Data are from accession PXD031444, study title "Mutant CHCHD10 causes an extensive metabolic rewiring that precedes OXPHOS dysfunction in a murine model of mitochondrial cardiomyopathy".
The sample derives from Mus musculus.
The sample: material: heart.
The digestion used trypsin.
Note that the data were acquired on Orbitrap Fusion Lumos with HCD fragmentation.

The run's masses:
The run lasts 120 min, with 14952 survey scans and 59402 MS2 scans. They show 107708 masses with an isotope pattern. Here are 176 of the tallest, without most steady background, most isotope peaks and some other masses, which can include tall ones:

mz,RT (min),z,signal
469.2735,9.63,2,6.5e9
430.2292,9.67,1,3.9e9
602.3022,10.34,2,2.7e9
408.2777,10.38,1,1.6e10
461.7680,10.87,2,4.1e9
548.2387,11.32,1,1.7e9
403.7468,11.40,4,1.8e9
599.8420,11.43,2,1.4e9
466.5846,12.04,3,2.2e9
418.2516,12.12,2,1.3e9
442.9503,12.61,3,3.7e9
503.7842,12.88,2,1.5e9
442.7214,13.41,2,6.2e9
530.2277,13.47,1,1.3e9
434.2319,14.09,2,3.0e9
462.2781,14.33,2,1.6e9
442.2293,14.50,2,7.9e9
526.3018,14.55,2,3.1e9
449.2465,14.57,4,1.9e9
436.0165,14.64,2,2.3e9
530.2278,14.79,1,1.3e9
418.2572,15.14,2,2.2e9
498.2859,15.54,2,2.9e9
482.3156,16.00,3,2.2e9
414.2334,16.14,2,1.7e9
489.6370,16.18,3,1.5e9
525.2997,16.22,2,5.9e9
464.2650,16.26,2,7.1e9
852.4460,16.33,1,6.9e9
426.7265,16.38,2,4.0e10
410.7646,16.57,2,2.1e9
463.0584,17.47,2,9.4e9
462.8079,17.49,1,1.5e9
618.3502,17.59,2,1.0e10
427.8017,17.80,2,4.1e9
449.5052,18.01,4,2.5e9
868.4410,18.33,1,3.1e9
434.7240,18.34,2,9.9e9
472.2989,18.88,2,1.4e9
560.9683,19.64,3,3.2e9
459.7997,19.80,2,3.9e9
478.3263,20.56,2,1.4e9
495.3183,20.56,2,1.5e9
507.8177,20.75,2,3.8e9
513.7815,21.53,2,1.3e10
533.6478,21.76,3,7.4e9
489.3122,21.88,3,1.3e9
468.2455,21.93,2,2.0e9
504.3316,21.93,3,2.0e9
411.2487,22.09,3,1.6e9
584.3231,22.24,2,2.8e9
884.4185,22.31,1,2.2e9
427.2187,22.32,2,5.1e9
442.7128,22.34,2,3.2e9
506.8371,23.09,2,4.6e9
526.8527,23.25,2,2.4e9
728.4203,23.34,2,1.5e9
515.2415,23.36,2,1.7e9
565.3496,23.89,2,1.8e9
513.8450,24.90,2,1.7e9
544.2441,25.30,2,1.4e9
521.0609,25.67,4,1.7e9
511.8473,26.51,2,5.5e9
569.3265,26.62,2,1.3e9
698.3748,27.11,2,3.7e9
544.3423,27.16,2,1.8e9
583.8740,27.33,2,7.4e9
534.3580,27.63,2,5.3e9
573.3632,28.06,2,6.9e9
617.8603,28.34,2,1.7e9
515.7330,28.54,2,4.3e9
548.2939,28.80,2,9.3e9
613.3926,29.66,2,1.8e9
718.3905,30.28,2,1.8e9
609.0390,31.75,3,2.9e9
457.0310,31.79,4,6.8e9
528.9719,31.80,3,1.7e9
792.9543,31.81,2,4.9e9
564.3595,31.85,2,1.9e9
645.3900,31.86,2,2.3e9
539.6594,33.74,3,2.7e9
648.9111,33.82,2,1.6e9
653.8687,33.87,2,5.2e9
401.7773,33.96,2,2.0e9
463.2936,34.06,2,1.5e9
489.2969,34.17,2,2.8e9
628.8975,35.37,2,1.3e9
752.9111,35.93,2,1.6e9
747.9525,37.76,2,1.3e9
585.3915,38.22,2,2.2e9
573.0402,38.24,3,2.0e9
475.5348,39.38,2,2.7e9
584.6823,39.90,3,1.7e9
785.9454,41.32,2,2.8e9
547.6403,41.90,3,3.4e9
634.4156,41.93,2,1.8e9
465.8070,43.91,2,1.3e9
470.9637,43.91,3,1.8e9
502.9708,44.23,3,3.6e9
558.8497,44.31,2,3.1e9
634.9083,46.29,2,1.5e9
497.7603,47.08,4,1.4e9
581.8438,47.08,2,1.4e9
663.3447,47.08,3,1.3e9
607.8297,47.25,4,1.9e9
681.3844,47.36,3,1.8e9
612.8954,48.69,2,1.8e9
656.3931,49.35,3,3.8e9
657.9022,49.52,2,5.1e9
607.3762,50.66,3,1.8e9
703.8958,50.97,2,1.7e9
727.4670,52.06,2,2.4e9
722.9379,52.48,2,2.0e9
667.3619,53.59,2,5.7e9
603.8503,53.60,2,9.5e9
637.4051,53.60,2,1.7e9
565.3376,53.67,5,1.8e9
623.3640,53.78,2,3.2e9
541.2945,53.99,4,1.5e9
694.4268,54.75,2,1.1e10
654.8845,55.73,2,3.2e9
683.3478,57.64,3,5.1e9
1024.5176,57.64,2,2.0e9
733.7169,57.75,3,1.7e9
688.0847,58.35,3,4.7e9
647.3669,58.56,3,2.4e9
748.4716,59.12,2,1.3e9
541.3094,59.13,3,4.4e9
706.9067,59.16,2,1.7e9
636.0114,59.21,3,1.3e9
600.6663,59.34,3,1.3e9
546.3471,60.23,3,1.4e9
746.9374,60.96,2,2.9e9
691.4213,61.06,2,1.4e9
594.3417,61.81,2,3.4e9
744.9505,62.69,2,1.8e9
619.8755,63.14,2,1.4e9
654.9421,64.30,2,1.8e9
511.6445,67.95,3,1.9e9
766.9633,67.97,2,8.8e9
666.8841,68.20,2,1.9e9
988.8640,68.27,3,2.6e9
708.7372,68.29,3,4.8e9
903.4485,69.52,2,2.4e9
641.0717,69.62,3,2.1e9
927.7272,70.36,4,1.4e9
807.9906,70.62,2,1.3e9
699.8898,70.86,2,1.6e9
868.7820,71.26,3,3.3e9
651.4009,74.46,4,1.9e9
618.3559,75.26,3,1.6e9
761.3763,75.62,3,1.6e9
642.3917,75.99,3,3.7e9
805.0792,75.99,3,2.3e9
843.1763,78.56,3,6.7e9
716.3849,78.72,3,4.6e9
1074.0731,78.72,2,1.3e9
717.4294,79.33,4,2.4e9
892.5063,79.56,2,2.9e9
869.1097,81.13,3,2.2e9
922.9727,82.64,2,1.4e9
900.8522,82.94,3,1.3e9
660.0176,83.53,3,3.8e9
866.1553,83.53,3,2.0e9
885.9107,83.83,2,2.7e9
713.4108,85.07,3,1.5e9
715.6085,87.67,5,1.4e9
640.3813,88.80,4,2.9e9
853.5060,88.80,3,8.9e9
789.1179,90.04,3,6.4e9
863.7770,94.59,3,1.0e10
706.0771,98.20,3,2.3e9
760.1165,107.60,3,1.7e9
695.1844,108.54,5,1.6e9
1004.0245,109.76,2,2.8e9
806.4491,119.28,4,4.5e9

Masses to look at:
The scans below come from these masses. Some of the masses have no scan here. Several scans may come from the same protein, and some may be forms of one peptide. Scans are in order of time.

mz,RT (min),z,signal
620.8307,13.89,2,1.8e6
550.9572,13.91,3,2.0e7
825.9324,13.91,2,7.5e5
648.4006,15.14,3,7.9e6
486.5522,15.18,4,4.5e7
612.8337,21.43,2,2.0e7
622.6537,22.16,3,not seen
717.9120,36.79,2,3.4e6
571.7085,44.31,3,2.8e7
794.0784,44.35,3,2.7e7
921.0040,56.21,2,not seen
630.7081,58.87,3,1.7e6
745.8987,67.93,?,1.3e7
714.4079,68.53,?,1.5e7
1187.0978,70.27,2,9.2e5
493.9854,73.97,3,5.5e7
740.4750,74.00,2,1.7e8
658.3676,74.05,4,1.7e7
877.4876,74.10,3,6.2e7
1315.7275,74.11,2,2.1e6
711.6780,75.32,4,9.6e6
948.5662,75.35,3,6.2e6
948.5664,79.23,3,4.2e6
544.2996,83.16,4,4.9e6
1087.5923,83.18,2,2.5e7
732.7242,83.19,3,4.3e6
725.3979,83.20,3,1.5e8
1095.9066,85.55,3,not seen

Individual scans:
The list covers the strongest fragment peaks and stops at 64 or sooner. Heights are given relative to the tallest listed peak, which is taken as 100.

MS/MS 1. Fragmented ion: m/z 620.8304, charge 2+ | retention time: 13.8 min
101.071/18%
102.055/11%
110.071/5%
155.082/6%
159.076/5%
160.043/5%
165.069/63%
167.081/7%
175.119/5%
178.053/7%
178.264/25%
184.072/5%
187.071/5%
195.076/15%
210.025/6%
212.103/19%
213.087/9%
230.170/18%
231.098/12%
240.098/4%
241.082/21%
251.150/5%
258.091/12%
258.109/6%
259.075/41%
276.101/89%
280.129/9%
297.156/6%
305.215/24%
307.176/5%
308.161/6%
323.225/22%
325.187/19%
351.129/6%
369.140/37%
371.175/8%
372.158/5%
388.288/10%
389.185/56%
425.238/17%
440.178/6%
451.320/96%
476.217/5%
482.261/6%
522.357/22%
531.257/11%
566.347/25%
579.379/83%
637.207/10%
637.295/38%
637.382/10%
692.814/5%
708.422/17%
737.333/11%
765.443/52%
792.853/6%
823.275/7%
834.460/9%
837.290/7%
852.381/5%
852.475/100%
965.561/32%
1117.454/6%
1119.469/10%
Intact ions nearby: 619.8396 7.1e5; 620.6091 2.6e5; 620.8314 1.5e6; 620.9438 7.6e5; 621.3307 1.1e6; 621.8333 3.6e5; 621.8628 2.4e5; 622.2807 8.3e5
What each peak is: imm. Q (101.071), imm. E (102.055), int GE-CO (159.076), int GE (187.071), b2-CH4SO (212.103), int EGA-H2O (240.098), b2-H2O (258.091), int EGA (258.109), b2-NH3 (259.075), b2 (276.101), tag ion (305.215), b3-CH4SO (325.187), b3-H2O (371.175), b3-NH3 (372.158), b3 (389.185), y1 (451.320), b4 (476.217), y2 (522.357), y3 (579.379), y4 (708.422), y5 (765.443), y6-H2O (834.460), y6 (852.475), y7 (965.561)
Top hit: M[+15.9949]QLSGEGAK[+304.2071]
Confidence: confident, 99%

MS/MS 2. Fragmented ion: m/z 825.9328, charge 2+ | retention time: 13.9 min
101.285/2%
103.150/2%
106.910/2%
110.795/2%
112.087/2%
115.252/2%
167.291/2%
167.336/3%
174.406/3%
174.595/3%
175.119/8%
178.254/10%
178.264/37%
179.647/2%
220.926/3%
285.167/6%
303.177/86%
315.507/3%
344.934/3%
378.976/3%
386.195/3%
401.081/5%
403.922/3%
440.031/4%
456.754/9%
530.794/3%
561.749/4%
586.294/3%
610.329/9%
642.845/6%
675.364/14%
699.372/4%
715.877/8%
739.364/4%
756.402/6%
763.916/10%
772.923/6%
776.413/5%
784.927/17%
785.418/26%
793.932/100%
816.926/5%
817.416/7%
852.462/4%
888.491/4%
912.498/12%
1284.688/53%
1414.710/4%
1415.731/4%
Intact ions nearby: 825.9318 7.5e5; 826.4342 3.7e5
What each peak is: imm. R-NH3 (112.087), y1 (175.119), y2-H2O (285.167), y2 (303.177), y8(2+) (456.754), y5 (586.294), b4-CH4SO (675.364), y6 (699.372), b4 (739.364), p-CH4SO(2+) (793.932), p-H2O(2+) (816.926), p-NH3(2+) (817.416), b6-CH4SO (888.491), y8 (912.498), b10-CH4SO (1284.688)
Top hit: [+304.2071]-M[+15.9949]TADGRLPADQR
Confidence: probable, 90%

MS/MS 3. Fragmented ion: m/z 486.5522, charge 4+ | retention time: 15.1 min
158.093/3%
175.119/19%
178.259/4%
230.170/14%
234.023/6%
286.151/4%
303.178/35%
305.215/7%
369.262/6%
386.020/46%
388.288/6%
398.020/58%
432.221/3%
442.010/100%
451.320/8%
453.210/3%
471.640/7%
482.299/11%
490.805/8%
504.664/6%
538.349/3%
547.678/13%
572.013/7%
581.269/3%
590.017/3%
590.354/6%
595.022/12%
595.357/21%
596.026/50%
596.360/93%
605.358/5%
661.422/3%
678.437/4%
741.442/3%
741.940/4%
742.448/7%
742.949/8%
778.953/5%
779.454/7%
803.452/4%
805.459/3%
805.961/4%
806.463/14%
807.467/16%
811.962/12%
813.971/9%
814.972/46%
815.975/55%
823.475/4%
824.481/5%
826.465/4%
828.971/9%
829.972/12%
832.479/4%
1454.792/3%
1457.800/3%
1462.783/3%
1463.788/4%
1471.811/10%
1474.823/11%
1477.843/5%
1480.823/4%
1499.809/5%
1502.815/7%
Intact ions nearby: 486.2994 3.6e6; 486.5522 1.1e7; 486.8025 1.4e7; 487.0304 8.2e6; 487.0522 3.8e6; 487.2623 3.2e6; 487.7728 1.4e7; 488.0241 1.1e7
What each peak is: y1-NH3 (158.093), y1 (175.119), y2-NH3 (286.151), y2 (303.178), tag ion (305.215), b1(2+) (369.262), y3 (432.221), b4(3+) (471.640), y5(2+) (482.299), b3(2+) (490.805), b5(3+) (504.664), b6(3+) (547.678)
Top hit: [+304.2071]-K[+304.2071]QDK[+304.2071]VEQR
Confidence: probable, 90%

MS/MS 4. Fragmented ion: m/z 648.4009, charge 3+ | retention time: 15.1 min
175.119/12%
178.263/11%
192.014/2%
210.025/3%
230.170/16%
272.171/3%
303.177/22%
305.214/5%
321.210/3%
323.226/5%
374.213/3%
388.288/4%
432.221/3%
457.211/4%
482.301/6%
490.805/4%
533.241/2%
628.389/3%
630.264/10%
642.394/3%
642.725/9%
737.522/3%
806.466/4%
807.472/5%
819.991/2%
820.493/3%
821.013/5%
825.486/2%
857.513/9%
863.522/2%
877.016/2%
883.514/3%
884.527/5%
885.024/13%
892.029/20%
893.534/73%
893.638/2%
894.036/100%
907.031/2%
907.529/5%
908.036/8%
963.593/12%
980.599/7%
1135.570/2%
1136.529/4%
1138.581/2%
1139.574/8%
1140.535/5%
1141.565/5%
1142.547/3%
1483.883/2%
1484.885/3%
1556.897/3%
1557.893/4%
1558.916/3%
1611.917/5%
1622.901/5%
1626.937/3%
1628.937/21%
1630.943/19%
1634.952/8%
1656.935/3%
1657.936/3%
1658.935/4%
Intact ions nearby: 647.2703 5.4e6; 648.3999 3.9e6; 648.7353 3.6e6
The same neutral mass as scan 3, in a different charge state and at about the same time. Recurring here: scan 3's b3(2+), y1, y2, y3 and y5(2+).
What each peak is: y1 (175.119), y2 (303.177), tag ion (305.214), y3 (432.221), y5(2+) (482.301), b3(2+) (490.805), p-H2O(3+) (642.394), p-NH3(3+) (642.725), b1 (737.522), b6(2+) (821.013), y5 (963.593), b3 (980.599)
Top hit: [+304.2071]-K[+304.2071]QDK[+304.2071]VEQR
Confidence: confident, 99%

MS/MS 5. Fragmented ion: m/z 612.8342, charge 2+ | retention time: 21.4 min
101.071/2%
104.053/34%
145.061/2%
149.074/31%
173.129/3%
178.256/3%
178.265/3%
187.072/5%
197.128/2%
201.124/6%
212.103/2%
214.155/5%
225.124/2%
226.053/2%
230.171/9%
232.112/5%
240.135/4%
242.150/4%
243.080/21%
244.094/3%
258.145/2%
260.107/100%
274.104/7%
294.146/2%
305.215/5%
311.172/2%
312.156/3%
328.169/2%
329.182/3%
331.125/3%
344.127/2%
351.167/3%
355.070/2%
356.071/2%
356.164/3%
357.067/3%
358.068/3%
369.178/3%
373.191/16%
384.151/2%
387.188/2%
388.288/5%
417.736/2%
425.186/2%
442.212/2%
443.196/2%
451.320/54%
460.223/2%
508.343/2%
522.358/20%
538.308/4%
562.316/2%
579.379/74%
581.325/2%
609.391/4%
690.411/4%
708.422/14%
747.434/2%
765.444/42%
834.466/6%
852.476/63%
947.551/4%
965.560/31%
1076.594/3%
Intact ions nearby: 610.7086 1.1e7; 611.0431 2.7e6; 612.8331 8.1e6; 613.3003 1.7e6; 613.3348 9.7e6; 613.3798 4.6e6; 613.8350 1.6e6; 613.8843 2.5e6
Relative to scan 1, the neutral mass is about 15.99 Da lighter. Shared peaks include that scan's y1, y2, y3, y4, y5, y6 and y7. Shifted by that mass: scan 1's b2 to 260.107, b3 to 373.191, b4 to 460.223.
What each peak is: imm. Q (101.071), imm. M (104.053), int SG (145.061), int LS-CO (173.129), int GE (187.072), int LS (201.124), int QL-CO (214.155), a2 (232.112), int LSG-H2O (240.135), int QL (242.150), b2-NH3 (243.080), int GEG (244.094), int LSG (258.145), b2 (260.107), int SGE (274.104), tag ion (305.215), int QLS-H2O (311.172), int QLS (329.182), int SGEG (331.125), b3-NH3 (356.164), b3 (373.191), int LSGE (387.188), y6-H2O(2+) (417.736), b4-H2O (442.212), b4-NH3 (443.196), y1 (451.320), b4 (460.223), y2 (522.358), y8-H2O(2+) (538.308), y3 (579.379), y4-H2O (690.411), y4 (708.422), y5-H2O (747.434), y5 (765.444), y6-H2O (834.466), y6 (852.476), y7-H2O (947.551), y7 (965.560), y8-NH3 (1076.594)
Top hit: MQLSGEGAK[+304.2071]
Confidence: confident, 99%

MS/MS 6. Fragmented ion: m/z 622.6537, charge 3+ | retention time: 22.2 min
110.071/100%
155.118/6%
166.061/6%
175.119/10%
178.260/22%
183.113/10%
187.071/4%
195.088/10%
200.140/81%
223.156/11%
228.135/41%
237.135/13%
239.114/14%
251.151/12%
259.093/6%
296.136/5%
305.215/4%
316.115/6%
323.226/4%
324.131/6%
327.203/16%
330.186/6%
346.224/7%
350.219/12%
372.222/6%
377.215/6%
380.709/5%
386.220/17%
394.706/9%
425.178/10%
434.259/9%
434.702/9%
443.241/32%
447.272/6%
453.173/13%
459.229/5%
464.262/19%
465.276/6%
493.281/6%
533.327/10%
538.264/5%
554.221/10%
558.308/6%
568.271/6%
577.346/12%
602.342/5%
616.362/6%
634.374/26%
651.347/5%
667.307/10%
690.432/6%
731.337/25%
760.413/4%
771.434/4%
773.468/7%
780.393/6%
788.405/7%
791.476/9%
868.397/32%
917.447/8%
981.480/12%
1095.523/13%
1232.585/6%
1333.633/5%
What each peak is: imm. H (110.071), y1 (175.119), int NI-CO (200.140), int IH-CO (223.156), int NI (228.135), int TH (239.114), int IH (251.151), tag ion (305.215), b4-H2O(2+) (377.215), b4(2+) (386.220), b1 (434.259), y6(2+) (434.702), b5(2+) (443.241), b2 (533.327), y4 (568.271), b3-H2O (616.362), b3 (634.374), y5 (731.337), b4 (771.434), y6 (868.397), y7 (981.480), y8 (1095.523), y9 (1232.585), y10 (1333.633)
Top hit: [+304.2071]-EVTHNIHYETYR
Confidence: confident, 99%

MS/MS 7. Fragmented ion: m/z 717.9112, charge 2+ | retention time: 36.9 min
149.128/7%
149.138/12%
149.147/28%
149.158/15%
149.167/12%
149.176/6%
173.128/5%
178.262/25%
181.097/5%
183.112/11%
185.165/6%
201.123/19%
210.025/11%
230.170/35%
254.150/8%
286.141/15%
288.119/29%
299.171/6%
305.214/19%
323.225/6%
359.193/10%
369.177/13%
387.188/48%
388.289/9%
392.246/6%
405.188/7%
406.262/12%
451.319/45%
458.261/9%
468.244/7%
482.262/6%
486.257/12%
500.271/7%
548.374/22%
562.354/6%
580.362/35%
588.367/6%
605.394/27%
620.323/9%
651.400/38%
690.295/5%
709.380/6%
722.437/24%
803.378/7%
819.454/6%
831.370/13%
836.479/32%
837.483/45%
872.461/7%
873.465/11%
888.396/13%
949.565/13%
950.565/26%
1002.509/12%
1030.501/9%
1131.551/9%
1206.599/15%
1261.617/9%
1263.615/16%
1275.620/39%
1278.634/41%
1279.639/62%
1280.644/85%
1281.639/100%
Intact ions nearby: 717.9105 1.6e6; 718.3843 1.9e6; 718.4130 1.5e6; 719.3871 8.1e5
What each peak is: a2 (173.128), b2-H2O (183.112), b2 (201.123), b3-H2O (254.150), int ADV (286.141), int TAD (288.119), int INA (299.171), tag ion (305.214), a4 (359.193), b4-H2O (369.177), b4 (387.188), y1 (451.319), a5 (458.261), b5-H2O (468.244), b5 (486.257), y2-H2O (562.354), y2 (580.362), y3 (651.400), y4 (722.437), y5-NH3 (819.454), y5 (836.479), y6 (949.565)
Top hit: VTADVINAAEK[+304.2071]
Confidence: confident, 99%

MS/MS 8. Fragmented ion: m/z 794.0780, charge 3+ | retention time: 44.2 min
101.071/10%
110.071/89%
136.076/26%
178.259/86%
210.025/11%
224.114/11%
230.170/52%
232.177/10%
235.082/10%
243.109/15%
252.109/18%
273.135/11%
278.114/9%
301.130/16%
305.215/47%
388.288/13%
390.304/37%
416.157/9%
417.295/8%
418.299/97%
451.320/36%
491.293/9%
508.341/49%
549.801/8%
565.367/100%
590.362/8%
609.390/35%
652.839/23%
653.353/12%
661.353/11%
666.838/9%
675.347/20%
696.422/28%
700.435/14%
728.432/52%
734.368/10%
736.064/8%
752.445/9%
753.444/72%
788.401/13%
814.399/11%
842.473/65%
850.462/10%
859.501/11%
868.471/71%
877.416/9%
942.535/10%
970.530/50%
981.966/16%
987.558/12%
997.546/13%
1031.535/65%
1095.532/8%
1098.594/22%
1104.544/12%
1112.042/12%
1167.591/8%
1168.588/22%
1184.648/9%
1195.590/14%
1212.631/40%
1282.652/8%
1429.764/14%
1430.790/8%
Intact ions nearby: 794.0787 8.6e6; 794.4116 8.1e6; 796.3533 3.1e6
What each peak is: imm. Q (101.071), imm. H (110.071), imm. Y (136.076), int NH-CO (224.114), int NQ (243.109), int NH (252.109), int HY-CO (273.135), int YN (278.114), int HY (301.130), tag ion (305.215), a1 (390.304), int HYD (416.157), b1 (418.299), y1 (451.320), y2 (508.341), b2 (565.367), y3 (609.390), b8-NH3(2+) (666.838), b8(2+) (675.347), y4 (696.422), a3 (700.435), b3 (728.432), y5 (753.444), p-NH3(3+) (788.401), b10(2+) (814.399), b4 (842.473), y6-H2O (850.462), y6 (868.471), b12-H2O(2+) (877.416), a5 (942.535), b5 (970.530), y14(2+) (981.966), y7 (1031.535), b6 (1098.594), y8 (1168.588), b7 (1212.631)
Top hit: [+304.2071]-IFYNQQNHYDGSTGK[+304.2071]
Confidence: confident, 99%

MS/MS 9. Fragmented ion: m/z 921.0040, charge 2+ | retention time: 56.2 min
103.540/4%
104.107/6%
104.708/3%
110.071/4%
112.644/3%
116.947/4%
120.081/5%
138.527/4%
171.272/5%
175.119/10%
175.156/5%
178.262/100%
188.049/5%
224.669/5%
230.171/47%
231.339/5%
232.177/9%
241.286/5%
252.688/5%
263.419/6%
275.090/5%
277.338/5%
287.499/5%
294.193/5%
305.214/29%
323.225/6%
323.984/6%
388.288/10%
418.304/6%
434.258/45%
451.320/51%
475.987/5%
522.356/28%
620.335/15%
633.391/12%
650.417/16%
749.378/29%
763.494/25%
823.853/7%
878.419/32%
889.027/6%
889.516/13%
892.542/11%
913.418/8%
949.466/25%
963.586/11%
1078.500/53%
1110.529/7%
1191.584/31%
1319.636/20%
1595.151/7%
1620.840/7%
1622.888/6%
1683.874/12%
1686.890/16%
What each peak is: tag ion (305.214), b1 (434.258), y1 (451.320), y2 (522.356), b2 (620.335), y3-NH3 (633.391), y3 (650.417), b3 (749.378), y4 (763.494), b4 (878.419), y5 (892.542), b5 (949.466), y6 (963.586), b6 (1078.500), b7 (1191.584), b8 (1319.636)
Top hit: [+304.2071]-EWEEAELQAK[+304.2071]
Confidence: confident, 99%

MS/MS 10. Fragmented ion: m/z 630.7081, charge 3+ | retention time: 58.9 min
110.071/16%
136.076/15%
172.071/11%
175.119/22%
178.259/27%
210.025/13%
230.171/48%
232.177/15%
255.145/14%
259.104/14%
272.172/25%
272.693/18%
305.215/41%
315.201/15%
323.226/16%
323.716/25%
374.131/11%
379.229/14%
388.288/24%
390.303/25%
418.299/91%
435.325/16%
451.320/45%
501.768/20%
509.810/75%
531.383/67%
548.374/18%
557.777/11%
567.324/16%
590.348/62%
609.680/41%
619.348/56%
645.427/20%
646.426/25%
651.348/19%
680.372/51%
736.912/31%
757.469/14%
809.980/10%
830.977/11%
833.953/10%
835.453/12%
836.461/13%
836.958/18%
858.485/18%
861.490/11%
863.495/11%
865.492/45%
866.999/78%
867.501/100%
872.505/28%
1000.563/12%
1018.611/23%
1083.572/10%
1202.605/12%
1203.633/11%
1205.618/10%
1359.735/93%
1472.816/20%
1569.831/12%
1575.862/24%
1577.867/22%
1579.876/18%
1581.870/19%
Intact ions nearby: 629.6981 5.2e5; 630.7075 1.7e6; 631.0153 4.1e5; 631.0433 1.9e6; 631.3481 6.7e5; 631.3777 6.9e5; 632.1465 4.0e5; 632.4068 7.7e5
What each peak is: y1 (175.119), y2-NH3 (255.145), y2 (272.172), tag ion (305.215), a1 (390.303), b1 (418.299), y5(2+) (509.810), b2 (531.383), y6(2+) (567.324), y8(2+) (680.372), y9(2+) (736.912), b8(2+) (809.980), b5 (872.505), b6 (1000.563), y5 (1018.611), y8 (1359.735), y9 (1472.816)
Top hit: [+304.2071]-LLPEDQWK[+304.2071]PR
Confidence: confident, 99%

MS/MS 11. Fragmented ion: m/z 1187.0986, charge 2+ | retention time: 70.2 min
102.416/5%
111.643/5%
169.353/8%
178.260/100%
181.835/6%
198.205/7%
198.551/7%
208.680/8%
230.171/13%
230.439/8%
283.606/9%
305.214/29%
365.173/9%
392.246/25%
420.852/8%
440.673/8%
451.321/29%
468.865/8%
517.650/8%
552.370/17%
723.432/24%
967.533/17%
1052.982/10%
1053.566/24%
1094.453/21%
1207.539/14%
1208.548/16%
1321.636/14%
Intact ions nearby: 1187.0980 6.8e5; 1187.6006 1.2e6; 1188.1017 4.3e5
What each peak is: nothing assigned
Top hit: no reliable match

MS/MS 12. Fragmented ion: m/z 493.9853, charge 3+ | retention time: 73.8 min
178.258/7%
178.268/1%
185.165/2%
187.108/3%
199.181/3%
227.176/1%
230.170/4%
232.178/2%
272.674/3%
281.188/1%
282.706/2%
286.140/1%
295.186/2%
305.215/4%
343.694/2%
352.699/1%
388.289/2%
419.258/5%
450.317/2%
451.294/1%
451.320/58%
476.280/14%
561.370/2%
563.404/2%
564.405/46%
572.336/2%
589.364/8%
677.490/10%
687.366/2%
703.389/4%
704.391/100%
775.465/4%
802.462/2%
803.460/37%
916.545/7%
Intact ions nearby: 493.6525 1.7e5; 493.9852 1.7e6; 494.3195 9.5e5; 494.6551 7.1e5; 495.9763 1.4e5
What each peak is: int LL-CO (199.181), int LL (227.176), y2(2+) (282.706), int GLD (286.140), tag ion (305.215), b1 (419.258), y1 (451.320), b2 (476.280), a3 (561.370), y2 (564.405), b3-NH3 (572.336), b3 (589.364), y3 (677.490), b4-NH3 (687.366), b4 (704.391), a5 (775.465), b5 (803.460), b6 (916.545)
Top hit: [+304.2071]-NGLDVLLK[+304.2071]
Confidence: confident, 99%

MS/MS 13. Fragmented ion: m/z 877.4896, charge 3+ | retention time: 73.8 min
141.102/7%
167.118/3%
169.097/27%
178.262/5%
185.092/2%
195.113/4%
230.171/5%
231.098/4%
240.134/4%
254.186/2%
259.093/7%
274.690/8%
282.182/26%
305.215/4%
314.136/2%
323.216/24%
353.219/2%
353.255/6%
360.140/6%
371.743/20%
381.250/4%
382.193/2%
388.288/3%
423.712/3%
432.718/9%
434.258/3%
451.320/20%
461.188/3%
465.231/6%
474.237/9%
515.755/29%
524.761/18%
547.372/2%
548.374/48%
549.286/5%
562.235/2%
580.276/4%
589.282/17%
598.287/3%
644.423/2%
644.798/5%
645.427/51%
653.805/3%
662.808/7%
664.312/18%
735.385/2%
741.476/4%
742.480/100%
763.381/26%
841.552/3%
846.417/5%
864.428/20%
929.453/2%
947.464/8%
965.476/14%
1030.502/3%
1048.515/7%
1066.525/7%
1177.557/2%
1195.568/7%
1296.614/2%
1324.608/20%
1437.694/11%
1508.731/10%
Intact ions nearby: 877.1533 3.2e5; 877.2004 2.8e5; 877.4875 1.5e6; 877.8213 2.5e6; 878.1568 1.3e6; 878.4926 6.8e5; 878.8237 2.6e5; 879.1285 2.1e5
What each peak is: int AP-CO (141.102), int PP-CO (167.118), int AP (169.097), int PP (195.113), int TE (231.098), int APA (240.134), int EE (259.093), y2(2+) (274.690), int LAP (282.182), tag ion (305.215), y3(2+) (323.216), int LAPA (353.219), int TEE (360.140), y4(2+) (371.743), int PALV (381.250), b1 (434.258), y1 (451.320), int TTEE (461.188), y2 (548.374), b2 (549.286), y3 (645.427), b3 (664.312), a4 (735.385), y4 (742.480), b4 (763.381), y5 (841.552), b5-H2O (846.417), b5 (864.428), b6-H2O (947.464), b6 (965.476), b7-H2O (1048.515), b7 (1066.525), b8-H2O (1177.557), b8 (1195.568), a9 (1296.614), b9 (1324.608), b10 (1437.694), b11 (1508.731)
Top hit: [+304.2071]-EDDVTTTEELAPALVPPPK[+304.2071]
Confidence: confident, 99%

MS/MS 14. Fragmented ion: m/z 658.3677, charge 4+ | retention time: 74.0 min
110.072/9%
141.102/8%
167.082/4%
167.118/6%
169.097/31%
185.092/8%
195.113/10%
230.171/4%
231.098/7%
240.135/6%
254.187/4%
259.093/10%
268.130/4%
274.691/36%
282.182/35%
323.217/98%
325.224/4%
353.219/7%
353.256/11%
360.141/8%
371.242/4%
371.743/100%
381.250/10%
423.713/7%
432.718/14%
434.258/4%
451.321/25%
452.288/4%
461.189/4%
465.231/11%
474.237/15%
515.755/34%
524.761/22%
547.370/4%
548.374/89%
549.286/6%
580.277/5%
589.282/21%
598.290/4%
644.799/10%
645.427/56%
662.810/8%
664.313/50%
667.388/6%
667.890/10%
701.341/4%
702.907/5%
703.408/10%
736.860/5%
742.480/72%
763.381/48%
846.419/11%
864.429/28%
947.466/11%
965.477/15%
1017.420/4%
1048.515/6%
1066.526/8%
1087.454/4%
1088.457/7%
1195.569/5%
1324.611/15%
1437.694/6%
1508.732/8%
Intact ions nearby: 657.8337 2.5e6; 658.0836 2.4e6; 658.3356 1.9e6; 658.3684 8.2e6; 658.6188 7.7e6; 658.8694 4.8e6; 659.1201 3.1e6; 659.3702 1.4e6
Same neutral mass as scan 13, in a different charge state and at about the same time. The peaks in common include scan 13's b11, y1, y2, y2(2+), y3, y3(2+), y4 and y4(2+).
What each peak is: int AP-CO (141.102), int PP-CO (167.118), int AP (169.097), int PP (195.113), int TE (231.098), int APA (240.135), int EE (259.093), y2(2+) (274.691), int LAP (282.182), y3(2+) (323.217), int LAPA (353.219), int TEE (360.141), y4(2+) (371.743), int PALV (381.250), b1 (434.258), y1 (451.321), int TTEE (461.189), y2 (548.374), b2 (549.286), y3 (645.427), b3 (664.313), y4 (742.480), b4 (763.381), b5-H2O (846.419), b5 (864.429), b6-H2O (947.466), b6 (965.477), b7-H2O (1048.515), b7 (1066.526), b8 (1195.569), b9 (1324.611), b10 (1437.694), b11 (1508.732)
Top hit: [+304.2071]-EDDVTTTEELAPALVPPPK[+304.2071]
Confidence: confident, 99%

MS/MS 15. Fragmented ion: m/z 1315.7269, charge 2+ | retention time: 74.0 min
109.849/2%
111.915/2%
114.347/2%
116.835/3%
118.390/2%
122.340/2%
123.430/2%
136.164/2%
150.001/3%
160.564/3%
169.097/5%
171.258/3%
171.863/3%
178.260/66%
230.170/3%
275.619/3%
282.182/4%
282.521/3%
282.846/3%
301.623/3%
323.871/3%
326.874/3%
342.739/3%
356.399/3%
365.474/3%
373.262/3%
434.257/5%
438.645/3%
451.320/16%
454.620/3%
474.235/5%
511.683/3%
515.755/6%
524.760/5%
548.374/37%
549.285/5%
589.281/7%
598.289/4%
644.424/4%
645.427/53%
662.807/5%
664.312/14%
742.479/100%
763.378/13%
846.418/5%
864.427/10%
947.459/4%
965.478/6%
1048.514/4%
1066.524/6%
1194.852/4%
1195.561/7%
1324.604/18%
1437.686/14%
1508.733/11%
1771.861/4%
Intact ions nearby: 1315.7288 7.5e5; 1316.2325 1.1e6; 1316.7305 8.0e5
The same neutral mass as scan 14, at another charge and at about the same time. Shared peaks include scan 14's b8, b9, b10, b11, y1, y2, y3 and y4.
What each peak is: int AP (169.097), int LAP (282.182), b1 (434.257), y1 (451.320), y2 (548.374), b2 (549.285), y3 (645.427), b3 (664.312), y4 (742.479), b4 (763.378), b5-H2O (846.418), b5 (864.427), b6-H2O (947.459), b6 (965.478), b7-H2O (1048.514), b7 (1066.524), b8 (1195.561), b9 (1324.604), b10 (1437.686), b11 (1508.733)
Top hit: [+304.2071]-EDDVTTTEELAPALVPPPK[+304.2071]
Confidence: confident, 99%

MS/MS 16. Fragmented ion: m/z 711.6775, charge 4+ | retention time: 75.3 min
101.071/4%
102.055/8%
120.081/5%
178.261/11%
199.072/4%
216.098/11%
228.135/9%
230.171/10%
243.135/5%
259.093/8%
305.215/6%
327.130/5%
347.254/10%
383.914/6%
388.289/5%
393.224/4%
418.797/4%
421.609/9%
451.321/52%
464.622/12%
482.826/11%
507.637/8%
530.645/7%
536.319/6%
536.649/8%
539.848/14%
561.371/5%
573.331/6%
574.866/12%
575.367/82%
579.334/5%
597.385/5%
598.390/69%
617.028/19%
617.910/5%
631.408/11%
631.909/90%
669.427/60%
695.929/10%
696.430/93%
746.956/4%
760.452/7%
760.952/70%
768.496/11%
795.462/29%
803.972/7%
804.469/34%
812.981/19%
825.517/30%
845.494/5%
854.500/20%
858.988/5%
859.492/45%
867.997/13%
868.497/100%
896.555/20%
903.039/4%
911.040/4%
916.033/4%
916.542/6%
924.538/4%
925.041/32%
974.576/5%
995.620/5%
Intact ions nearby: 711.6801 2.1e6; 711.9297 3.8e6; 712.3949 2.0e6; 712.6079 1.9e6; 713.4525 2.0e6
What each peak is: imm. Q (101.071), imm. E (102.055), imm. F (120.081), int SQ (216.098), int VQ (228.135), int LE (243.135), int EE (259.093), tag ion (305.215), b2(2+) (418.797), y1 (451.321), b3(2+) (482.826), b5(2+) (539.848), b6(2+) (575.367), y2 (598.390), b7(2+) (631.909), y3 (669.427), b8(2+) (696.430), b9(2+) (760.952), y4 (768.496), b10-H2O(2+) (795.462), b10(2+) (804.469), y5 (825.517), b11-H2O(2+) (859.492), b11(2+) (868.497), y6 (896.555), b12-H2O(2+) (916.033), b12-H2O(2+) M+1 (916.542), b12(2+) (925.041), b13(2+) (974.576), y7 (995.620)
Top hit: [+304.2071]-K[+304.2071]VQGGALEESQLVAGVAFK[+304.2071]
Confidence: confident, 99%

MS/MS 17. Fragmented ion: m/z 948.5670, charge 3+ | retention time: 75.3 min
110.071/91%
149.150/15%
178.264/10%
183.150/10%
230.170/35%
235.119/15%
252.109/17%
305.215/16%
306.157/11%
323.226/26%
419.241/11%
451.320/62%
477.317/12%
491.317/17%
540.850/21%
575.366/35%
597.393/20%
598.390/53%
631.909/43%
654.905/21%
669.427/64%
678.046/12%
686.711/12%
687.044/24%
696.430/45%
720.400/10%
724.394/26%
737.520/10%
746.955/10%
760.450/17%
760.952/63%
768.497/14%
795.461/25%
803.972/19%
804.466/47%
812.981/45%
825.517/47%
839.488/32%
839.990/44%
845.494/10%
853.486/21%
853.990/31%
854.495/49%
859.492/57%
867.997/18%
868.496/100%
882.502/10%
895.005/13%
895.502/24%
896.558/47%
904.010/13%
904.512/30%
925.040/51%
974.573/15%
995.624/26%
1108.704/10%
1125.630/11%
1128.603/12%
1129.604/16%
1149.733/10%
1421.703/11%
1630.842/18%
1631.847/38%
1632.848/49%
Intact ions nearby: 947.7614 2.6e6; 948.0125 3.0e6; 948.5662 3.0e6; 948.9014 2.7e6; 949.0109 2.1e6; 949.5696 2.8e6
The same neutral mass as scan 16, at another charge and at about the same time. The peaks in common include that scan's b13(2+), y1, y2, y3, y4, y5, y6 and y7.
What each peak is: tag ion (305.215), y1 (451.320), b6(2+) (575.366), y2 (598.390), b7(2+) (631.909), y3 (669.427), b8(2+) (696.430), b1 (737.520), b9(2+) (760.952), y4 (768.497), b10-H2O(2+) (795.461), b10(2+) (804.466), y5 (825.517), b11-H2O(2+) (859.492), b11(2+) (868.496), y6 (896.558), b12(2+) (925.040), b13(2+) (974.573), y7 (995.624), y8 (1108.704), b6 (1149.733)
Top hit: [+304.2071]-K[+304.2071]VQGGALEESQLVAGVAFK[+304.2071]
Confidence: confident, 99%

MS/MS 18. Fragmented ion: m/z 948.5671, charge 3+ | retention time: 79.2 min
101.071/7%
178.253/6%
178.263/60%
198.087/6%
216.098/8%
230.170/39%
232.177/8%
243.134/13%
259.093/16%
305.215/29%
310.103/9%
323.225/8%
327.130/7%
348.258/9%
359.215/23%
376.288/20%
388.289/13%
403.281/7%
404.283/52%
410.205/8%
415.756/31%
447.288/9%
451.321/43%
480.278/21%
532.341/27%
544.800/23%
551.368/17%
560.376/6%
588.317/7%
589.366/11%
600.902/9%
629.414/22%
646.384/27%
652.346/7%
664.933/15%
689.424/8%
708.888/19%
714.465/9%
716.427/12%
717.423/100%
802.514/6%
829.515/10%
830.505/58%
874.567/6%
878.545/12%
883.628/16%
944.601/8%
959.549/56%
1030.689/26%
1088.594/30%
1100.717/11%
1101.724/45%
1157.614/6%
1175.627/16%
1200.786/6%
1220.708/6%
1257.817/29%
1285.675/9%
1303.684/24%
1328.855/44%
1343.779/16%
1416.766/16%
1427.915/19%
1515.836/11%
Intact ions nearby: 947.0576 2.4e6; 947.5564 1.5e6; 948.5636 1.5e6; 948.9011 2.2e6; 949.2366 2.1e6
What each peak is: imm. Q (101.071), int SQ-H2O (198.087), int SQ (216.098), int LE (243.134), int EE (259.093), tag ion (305.215), a1 (376.288), b1 (404.283), y1 (451.321), b2 (532.341), y4(2+) (551.368), b3 (589.366), y5(2+) (600.902), y6(2+) (629.414), b4 (646.384), y7(2+) (664.933), a5 (689.424), y8(2+) (714.465), b5 (717.423), a6 (802.514), b6 (830.505), y11(2+) (878.545), y2 (883.628), b7 (959.549), y3 (1030.689), b8 (1088.594), y4 (1101.724), b9-H2O (1157.614), b9 (1175.627), y5 (1200.786), y18(2+) (1220.708), y6 (1257.817), b10-H2O (1285.675), b10 (1303.684), y7 (1328.855), b11 (1416.766), y8 (1427.915), b12 (1515.836)
Top hit: [+304.2071]-VQGGALEESQLVAGVAFK[+304.2071]K[+304.2071]
Confidence: confident, 99%

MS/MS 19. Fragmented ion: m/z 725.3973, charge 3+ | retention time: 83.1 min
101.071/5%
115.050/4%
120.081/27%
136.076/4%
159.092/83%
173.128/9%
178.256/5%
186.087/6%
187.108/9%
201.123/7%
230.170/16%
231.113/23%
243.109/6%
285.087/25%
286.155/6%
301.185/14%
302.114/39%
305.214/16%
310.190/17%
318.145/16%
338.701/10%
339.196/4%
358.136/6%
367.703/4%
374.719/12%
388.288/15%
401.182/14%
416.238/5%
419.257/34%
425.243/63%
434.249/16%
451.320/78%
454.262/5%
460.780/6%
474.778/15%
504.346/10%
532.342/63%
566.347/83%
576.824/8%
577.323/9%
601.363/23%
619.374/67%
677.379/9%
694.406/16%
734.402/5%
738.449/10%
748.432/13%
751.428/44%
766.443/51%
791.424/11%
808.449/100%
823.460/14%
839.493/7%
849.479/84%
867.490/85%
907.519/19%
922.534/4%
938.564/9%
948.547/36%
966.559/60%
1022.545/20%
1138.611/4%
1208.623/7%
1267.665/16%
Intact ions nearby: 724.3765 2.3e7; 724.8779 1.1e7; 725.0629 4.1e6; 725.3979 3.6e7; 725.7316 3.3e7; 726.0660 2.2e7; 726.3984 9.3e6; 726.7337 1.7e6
What each peak is: imm. Q (101.071), int GG (115.050), imm. F (120.081), imm. W (159.092), int IS-CO (173.128), int GQ (186.087), int IS (201.123), int GGQ (243.109), int VW (286.155), int WD (302.114), tag ion (305.214), y3-H2O(2+) (338.701), y3-NH3(2+) (339.196), int GGQD (358.136), y4-NH3(2+) (367.703), int VWD (401.182), b1 (419.257), y1 (451.320), y6(2+) (454.262), a2 (504.346), b2 (532.342), y2 (566.347), b3-H2O (601.363), b3 (619.374), y3-NH3 (677.379), y3 (694.406), y4-NH3 (734.402), a4 (738.449), b4-H2O (748.432), y4 (751.428), b4 (766.443), y5-NH3 (791.424), y5 (808.449), a5 (839.493), b5-H2O (849.479), b5 (867.490), y6 (907.519), a6 (938.564), b6-H2O (948.547), b6 (966.559), y7 (1022.545), y8 (1208.623), b8 (1267.665)
Top hit: [+304.2071]-NISFTVWDVGGQDK[+304.2071]
Confidence: confident, 99%

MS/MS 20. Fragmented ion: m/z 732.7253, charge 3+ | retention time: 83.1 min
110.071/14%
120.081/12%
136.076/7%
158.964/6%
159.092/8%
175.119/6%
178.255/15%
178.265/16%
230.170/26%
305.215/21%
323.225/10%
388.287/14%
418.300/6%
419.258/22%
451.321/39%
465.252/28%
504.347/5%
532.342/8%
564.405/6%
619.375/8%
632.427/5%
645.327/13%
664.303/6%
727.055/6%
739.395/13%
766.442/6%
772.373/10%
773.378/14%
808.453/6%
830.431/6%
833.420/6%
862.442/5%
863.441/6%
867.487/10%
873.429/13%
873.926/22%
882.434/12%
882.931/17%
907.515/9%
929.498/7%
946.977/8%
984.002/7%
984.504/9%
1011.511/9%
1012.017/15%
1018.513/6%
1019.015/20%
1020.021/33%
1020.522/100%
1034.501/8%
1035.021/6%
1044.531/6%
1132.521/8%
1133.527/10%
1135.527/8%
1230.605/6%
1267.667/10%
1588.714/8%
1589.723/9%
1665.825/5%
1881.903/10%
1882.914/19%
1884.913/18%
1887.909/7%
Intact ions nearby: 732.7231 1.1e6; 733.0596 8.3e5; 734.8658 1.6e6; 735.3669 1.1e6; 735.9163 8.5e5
What each peak is: nothing assigned
Top hit: no reliable match

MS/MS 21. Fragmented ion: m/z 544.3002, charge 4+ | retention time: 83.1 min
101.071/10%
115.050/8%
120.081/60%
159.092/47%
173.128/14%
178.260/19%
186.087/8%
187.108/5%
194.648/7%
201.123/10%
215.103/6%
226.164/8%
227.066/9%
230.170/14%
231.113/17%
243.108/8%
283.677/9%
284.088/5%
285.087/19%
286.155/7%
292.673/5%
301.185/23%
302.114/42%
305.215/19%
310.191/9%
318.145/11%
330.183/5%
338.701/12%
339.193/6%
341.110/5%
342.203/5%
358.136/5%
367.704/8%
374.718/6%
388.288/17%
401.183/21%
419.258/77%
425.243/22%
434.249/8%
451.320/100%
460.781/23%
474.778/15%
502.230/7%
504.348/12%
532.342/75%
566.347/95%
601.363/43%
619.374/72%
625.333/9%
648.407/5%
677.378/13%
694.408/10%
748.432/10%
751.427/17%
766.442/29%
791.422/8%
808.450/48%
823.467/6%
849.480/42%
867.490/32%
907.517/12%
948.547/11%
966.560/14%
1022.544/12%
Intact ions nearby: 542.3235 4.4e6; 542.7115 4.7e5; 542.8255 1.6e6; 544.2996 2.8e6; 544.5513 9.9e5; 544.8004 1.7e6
Same neutral mass as scan 19, in a different charge state and at about the same time. The peaks in common include that scan's b6, y1, y2, y3, y4, y5, y6 and y7.
What each peak is: imm. Q (101.071), int GG (115.050), imm. F (120.081), imm. W (159.092), int IS-CO (173.128), int GQ (186.087), int DV-CO (187.108), int IS (201.123), int DV (215.103), y1(2+) (226.164), int GGQ (243.108), y2(2+) (283.677), int VW (286.155), int WD (302.114), tag ion (305.215), y3-H2O(2+) (338.701), y3-NH3(2+) (339.193), int GGQD (358.136), y4-NH3(2+) (367.704), int VWD (401.183), b1 (419.258), y1 (451.320), int TVWD (502.230), a2 (504.348), b2 (532.342), y2 (566.347), b3-H2O (601.363), b3 (619.374), y3-NH3 (677.378), y3 (694.408), b4-H2O (748.432), y4 (751.427), b4 (766.442), y5-NH3 (791.422), y5 (808.450), b5-H2O (849.480), b5 (867.490), y6 (907.517), b6-H2O (948.547), b6 (966.560), y7 (1022.544)
Top hit: [+304.2071]-NISFTVWDVGGQDK[+304.2071]
Confidence: confident, 99%

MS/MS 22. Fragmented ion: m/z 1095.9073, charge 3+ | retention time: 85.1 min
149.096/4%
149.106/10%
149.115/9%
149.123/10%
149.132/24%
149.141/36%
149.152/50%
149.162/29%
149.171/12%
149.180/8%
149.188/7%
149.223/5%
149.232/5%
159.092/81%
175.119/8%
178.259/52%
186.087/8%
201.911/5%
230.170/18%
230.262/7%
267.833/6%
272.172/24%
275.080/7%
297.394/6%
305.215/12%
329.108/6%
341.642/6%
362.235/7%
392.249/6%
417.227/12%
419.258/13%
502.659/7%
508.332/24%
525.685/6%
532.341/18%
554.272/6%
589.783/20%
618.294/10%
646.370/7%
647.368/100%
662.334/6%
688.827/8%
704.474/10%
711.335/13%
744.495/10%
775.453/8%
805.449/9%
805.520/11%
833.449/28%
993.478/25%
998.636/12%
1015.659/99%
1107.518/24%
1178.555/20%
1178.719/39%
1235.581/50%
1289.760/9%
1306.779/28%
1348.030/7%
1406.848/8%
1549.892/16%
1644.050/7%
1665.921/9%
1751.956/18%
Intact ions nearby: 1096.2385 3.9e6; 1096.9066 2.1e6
What each peak is: imm. W (159.092), y1 (175.119), int NA (186.087), y2 (272.172), int C[+57.0215]N (275.080), tag ion (305.215), b1 (362.235), b2 (419.258), y6(2+) (508.332), b3 (532.341), b4 (647.368), y3 (704.474), int PITK[+304.2071] (744.495), y11(2+) (775.453), a5 (805.449), y4 (805.520), b5 (833.449), b6 (993.478), y6-NH3 (998.636), y6 (1015.659), b7 (1107.518), b8 (1178.555), y7 (1178.719), b9 (1235.581), y8-NH3 (1289.760), y8 (1306.779), y11 (1549.892), y13 (1751.956)
Top hit: [+304.2071]-GGLDWC[+57.0215]NAGWLSDGSVQYPITK[+304.2071]PR
Confidence: confident, 99%

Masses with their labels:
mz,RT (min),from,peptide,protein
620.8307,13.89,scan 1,M[+15.9949]QLSGEGAK[+304.2071],Slc25a11
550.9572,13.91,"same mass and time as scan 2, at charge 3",[+304.2071]-M[+15.9949]TADGRLPADQR,Slc25a11
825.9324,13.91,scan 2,[+304.2071]-M[+15.9949]TADGRLPADQR,Slc25a11
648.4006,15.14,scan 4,[+304.2071]-K[+304.2071]QDK[+304.2071]VEQR,Cct7
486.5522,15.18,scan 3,[+304.2071]-K[+304.2071]QDK[+304.2071]VEQR,Cct7
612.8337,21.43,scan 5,MQLSGEGAK[+304.2071],Slc25a11
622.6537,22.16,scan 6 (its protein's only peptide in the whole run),[+304.2071]-EVTHNIHYETYR,Septin3 (rests on one peptide)
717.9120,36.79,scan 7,VTADVINAAEK[+304.2071],Phgdh
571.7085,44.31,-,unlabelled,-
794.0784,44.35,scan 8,[+304.2071]-IFYNQQNHYDGSTGK[+304.2071],Adipoq
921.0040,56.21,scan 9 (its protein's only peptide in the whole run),[+304.2071]-EWEEAELQAK[+304.2071],Aplp2 (rests on one peptide)
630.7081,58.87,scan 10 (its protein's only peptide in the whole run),[+304.2071]-LLPEDQWK[+304.2071]PR,Dis3l2 (rests on one peptide)
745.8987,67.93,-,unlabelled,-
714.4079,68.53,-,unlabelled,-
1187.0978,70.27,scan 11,unlabelled,-
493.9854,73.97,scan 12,[+304.2071]-NGLDVLLK[+304.2071],Slc25a11
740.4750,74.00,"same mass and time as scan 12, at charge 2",[+304.2071]-NGLDVLLK[+304.2071],Slc25a11
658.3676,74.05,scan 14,[+304.2071]-EDDVTTTEELAPALVPPPK[+304.2071],Adipoq
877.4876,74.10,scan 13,[+304.2071]-EDDVTTTEELAPALVPPPK[+304.2071],Adipoq
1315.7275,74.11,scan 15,[+304.2071]-EDDVTTTEELAPALVPPPK[+304.2071],Adipoq
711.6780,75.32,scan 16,[+304.2071]-K[+304.2071]VQGGALEESQLVAGVAFK[+304.2071],Cct7
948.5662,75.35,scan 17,[+304.2071]-K[+304.2071]VQGGALEESQLVAGVAFK[+304.2071],Cct7
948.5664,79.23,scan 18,[+304.2071]-VQGGALEESQLVAGVAFK[+304.2071]K[+304.2071],Cct7
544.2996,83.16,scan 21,[+304.2071]-NISFTVWDVGGQDK[+304.2071],Arf1 (or a close relative)
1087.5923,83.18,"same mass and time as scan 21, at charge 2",[+304.2071]-NISFTVWDVGGQDK[+304.2071],Arf1 (or a close relative)
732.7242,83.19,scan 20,unlabelled,-
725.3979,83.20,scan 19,[+304.2071]-NISFTVWDVGGQDK[+304.2071],Arf1 (or a close relative)
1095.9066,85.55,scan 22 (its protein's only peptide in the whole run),[+304.2071]-GGLDWC[+57.0215]NAGWLSDGSVQYPITK[+304.2071]PR,Hapln1 (rests on one peptide)

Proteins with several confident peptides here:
- Scans 1, 2, 5 and 12: 3 peptides of Mitochondrial 2-oxoglutarate/malate carrier protein (Slc25a11, Q9CR62). These scans cover residues 49-57, 147-158 and 261-268 of its 314 residues.
- Scans 3, 4, 16, 17 and 18: 3 peptides of T-complex protein 1 subunit eta (Cct7, P80313). These scans cover residues 145-152 and 199-218 of its 544 residues.
- Scans 8, 13, 14 and 15: 2 peptides of Adiponectin (Adipoq, Q60994). These scans cover residues 18-36 and 138-152 of its 247 residues.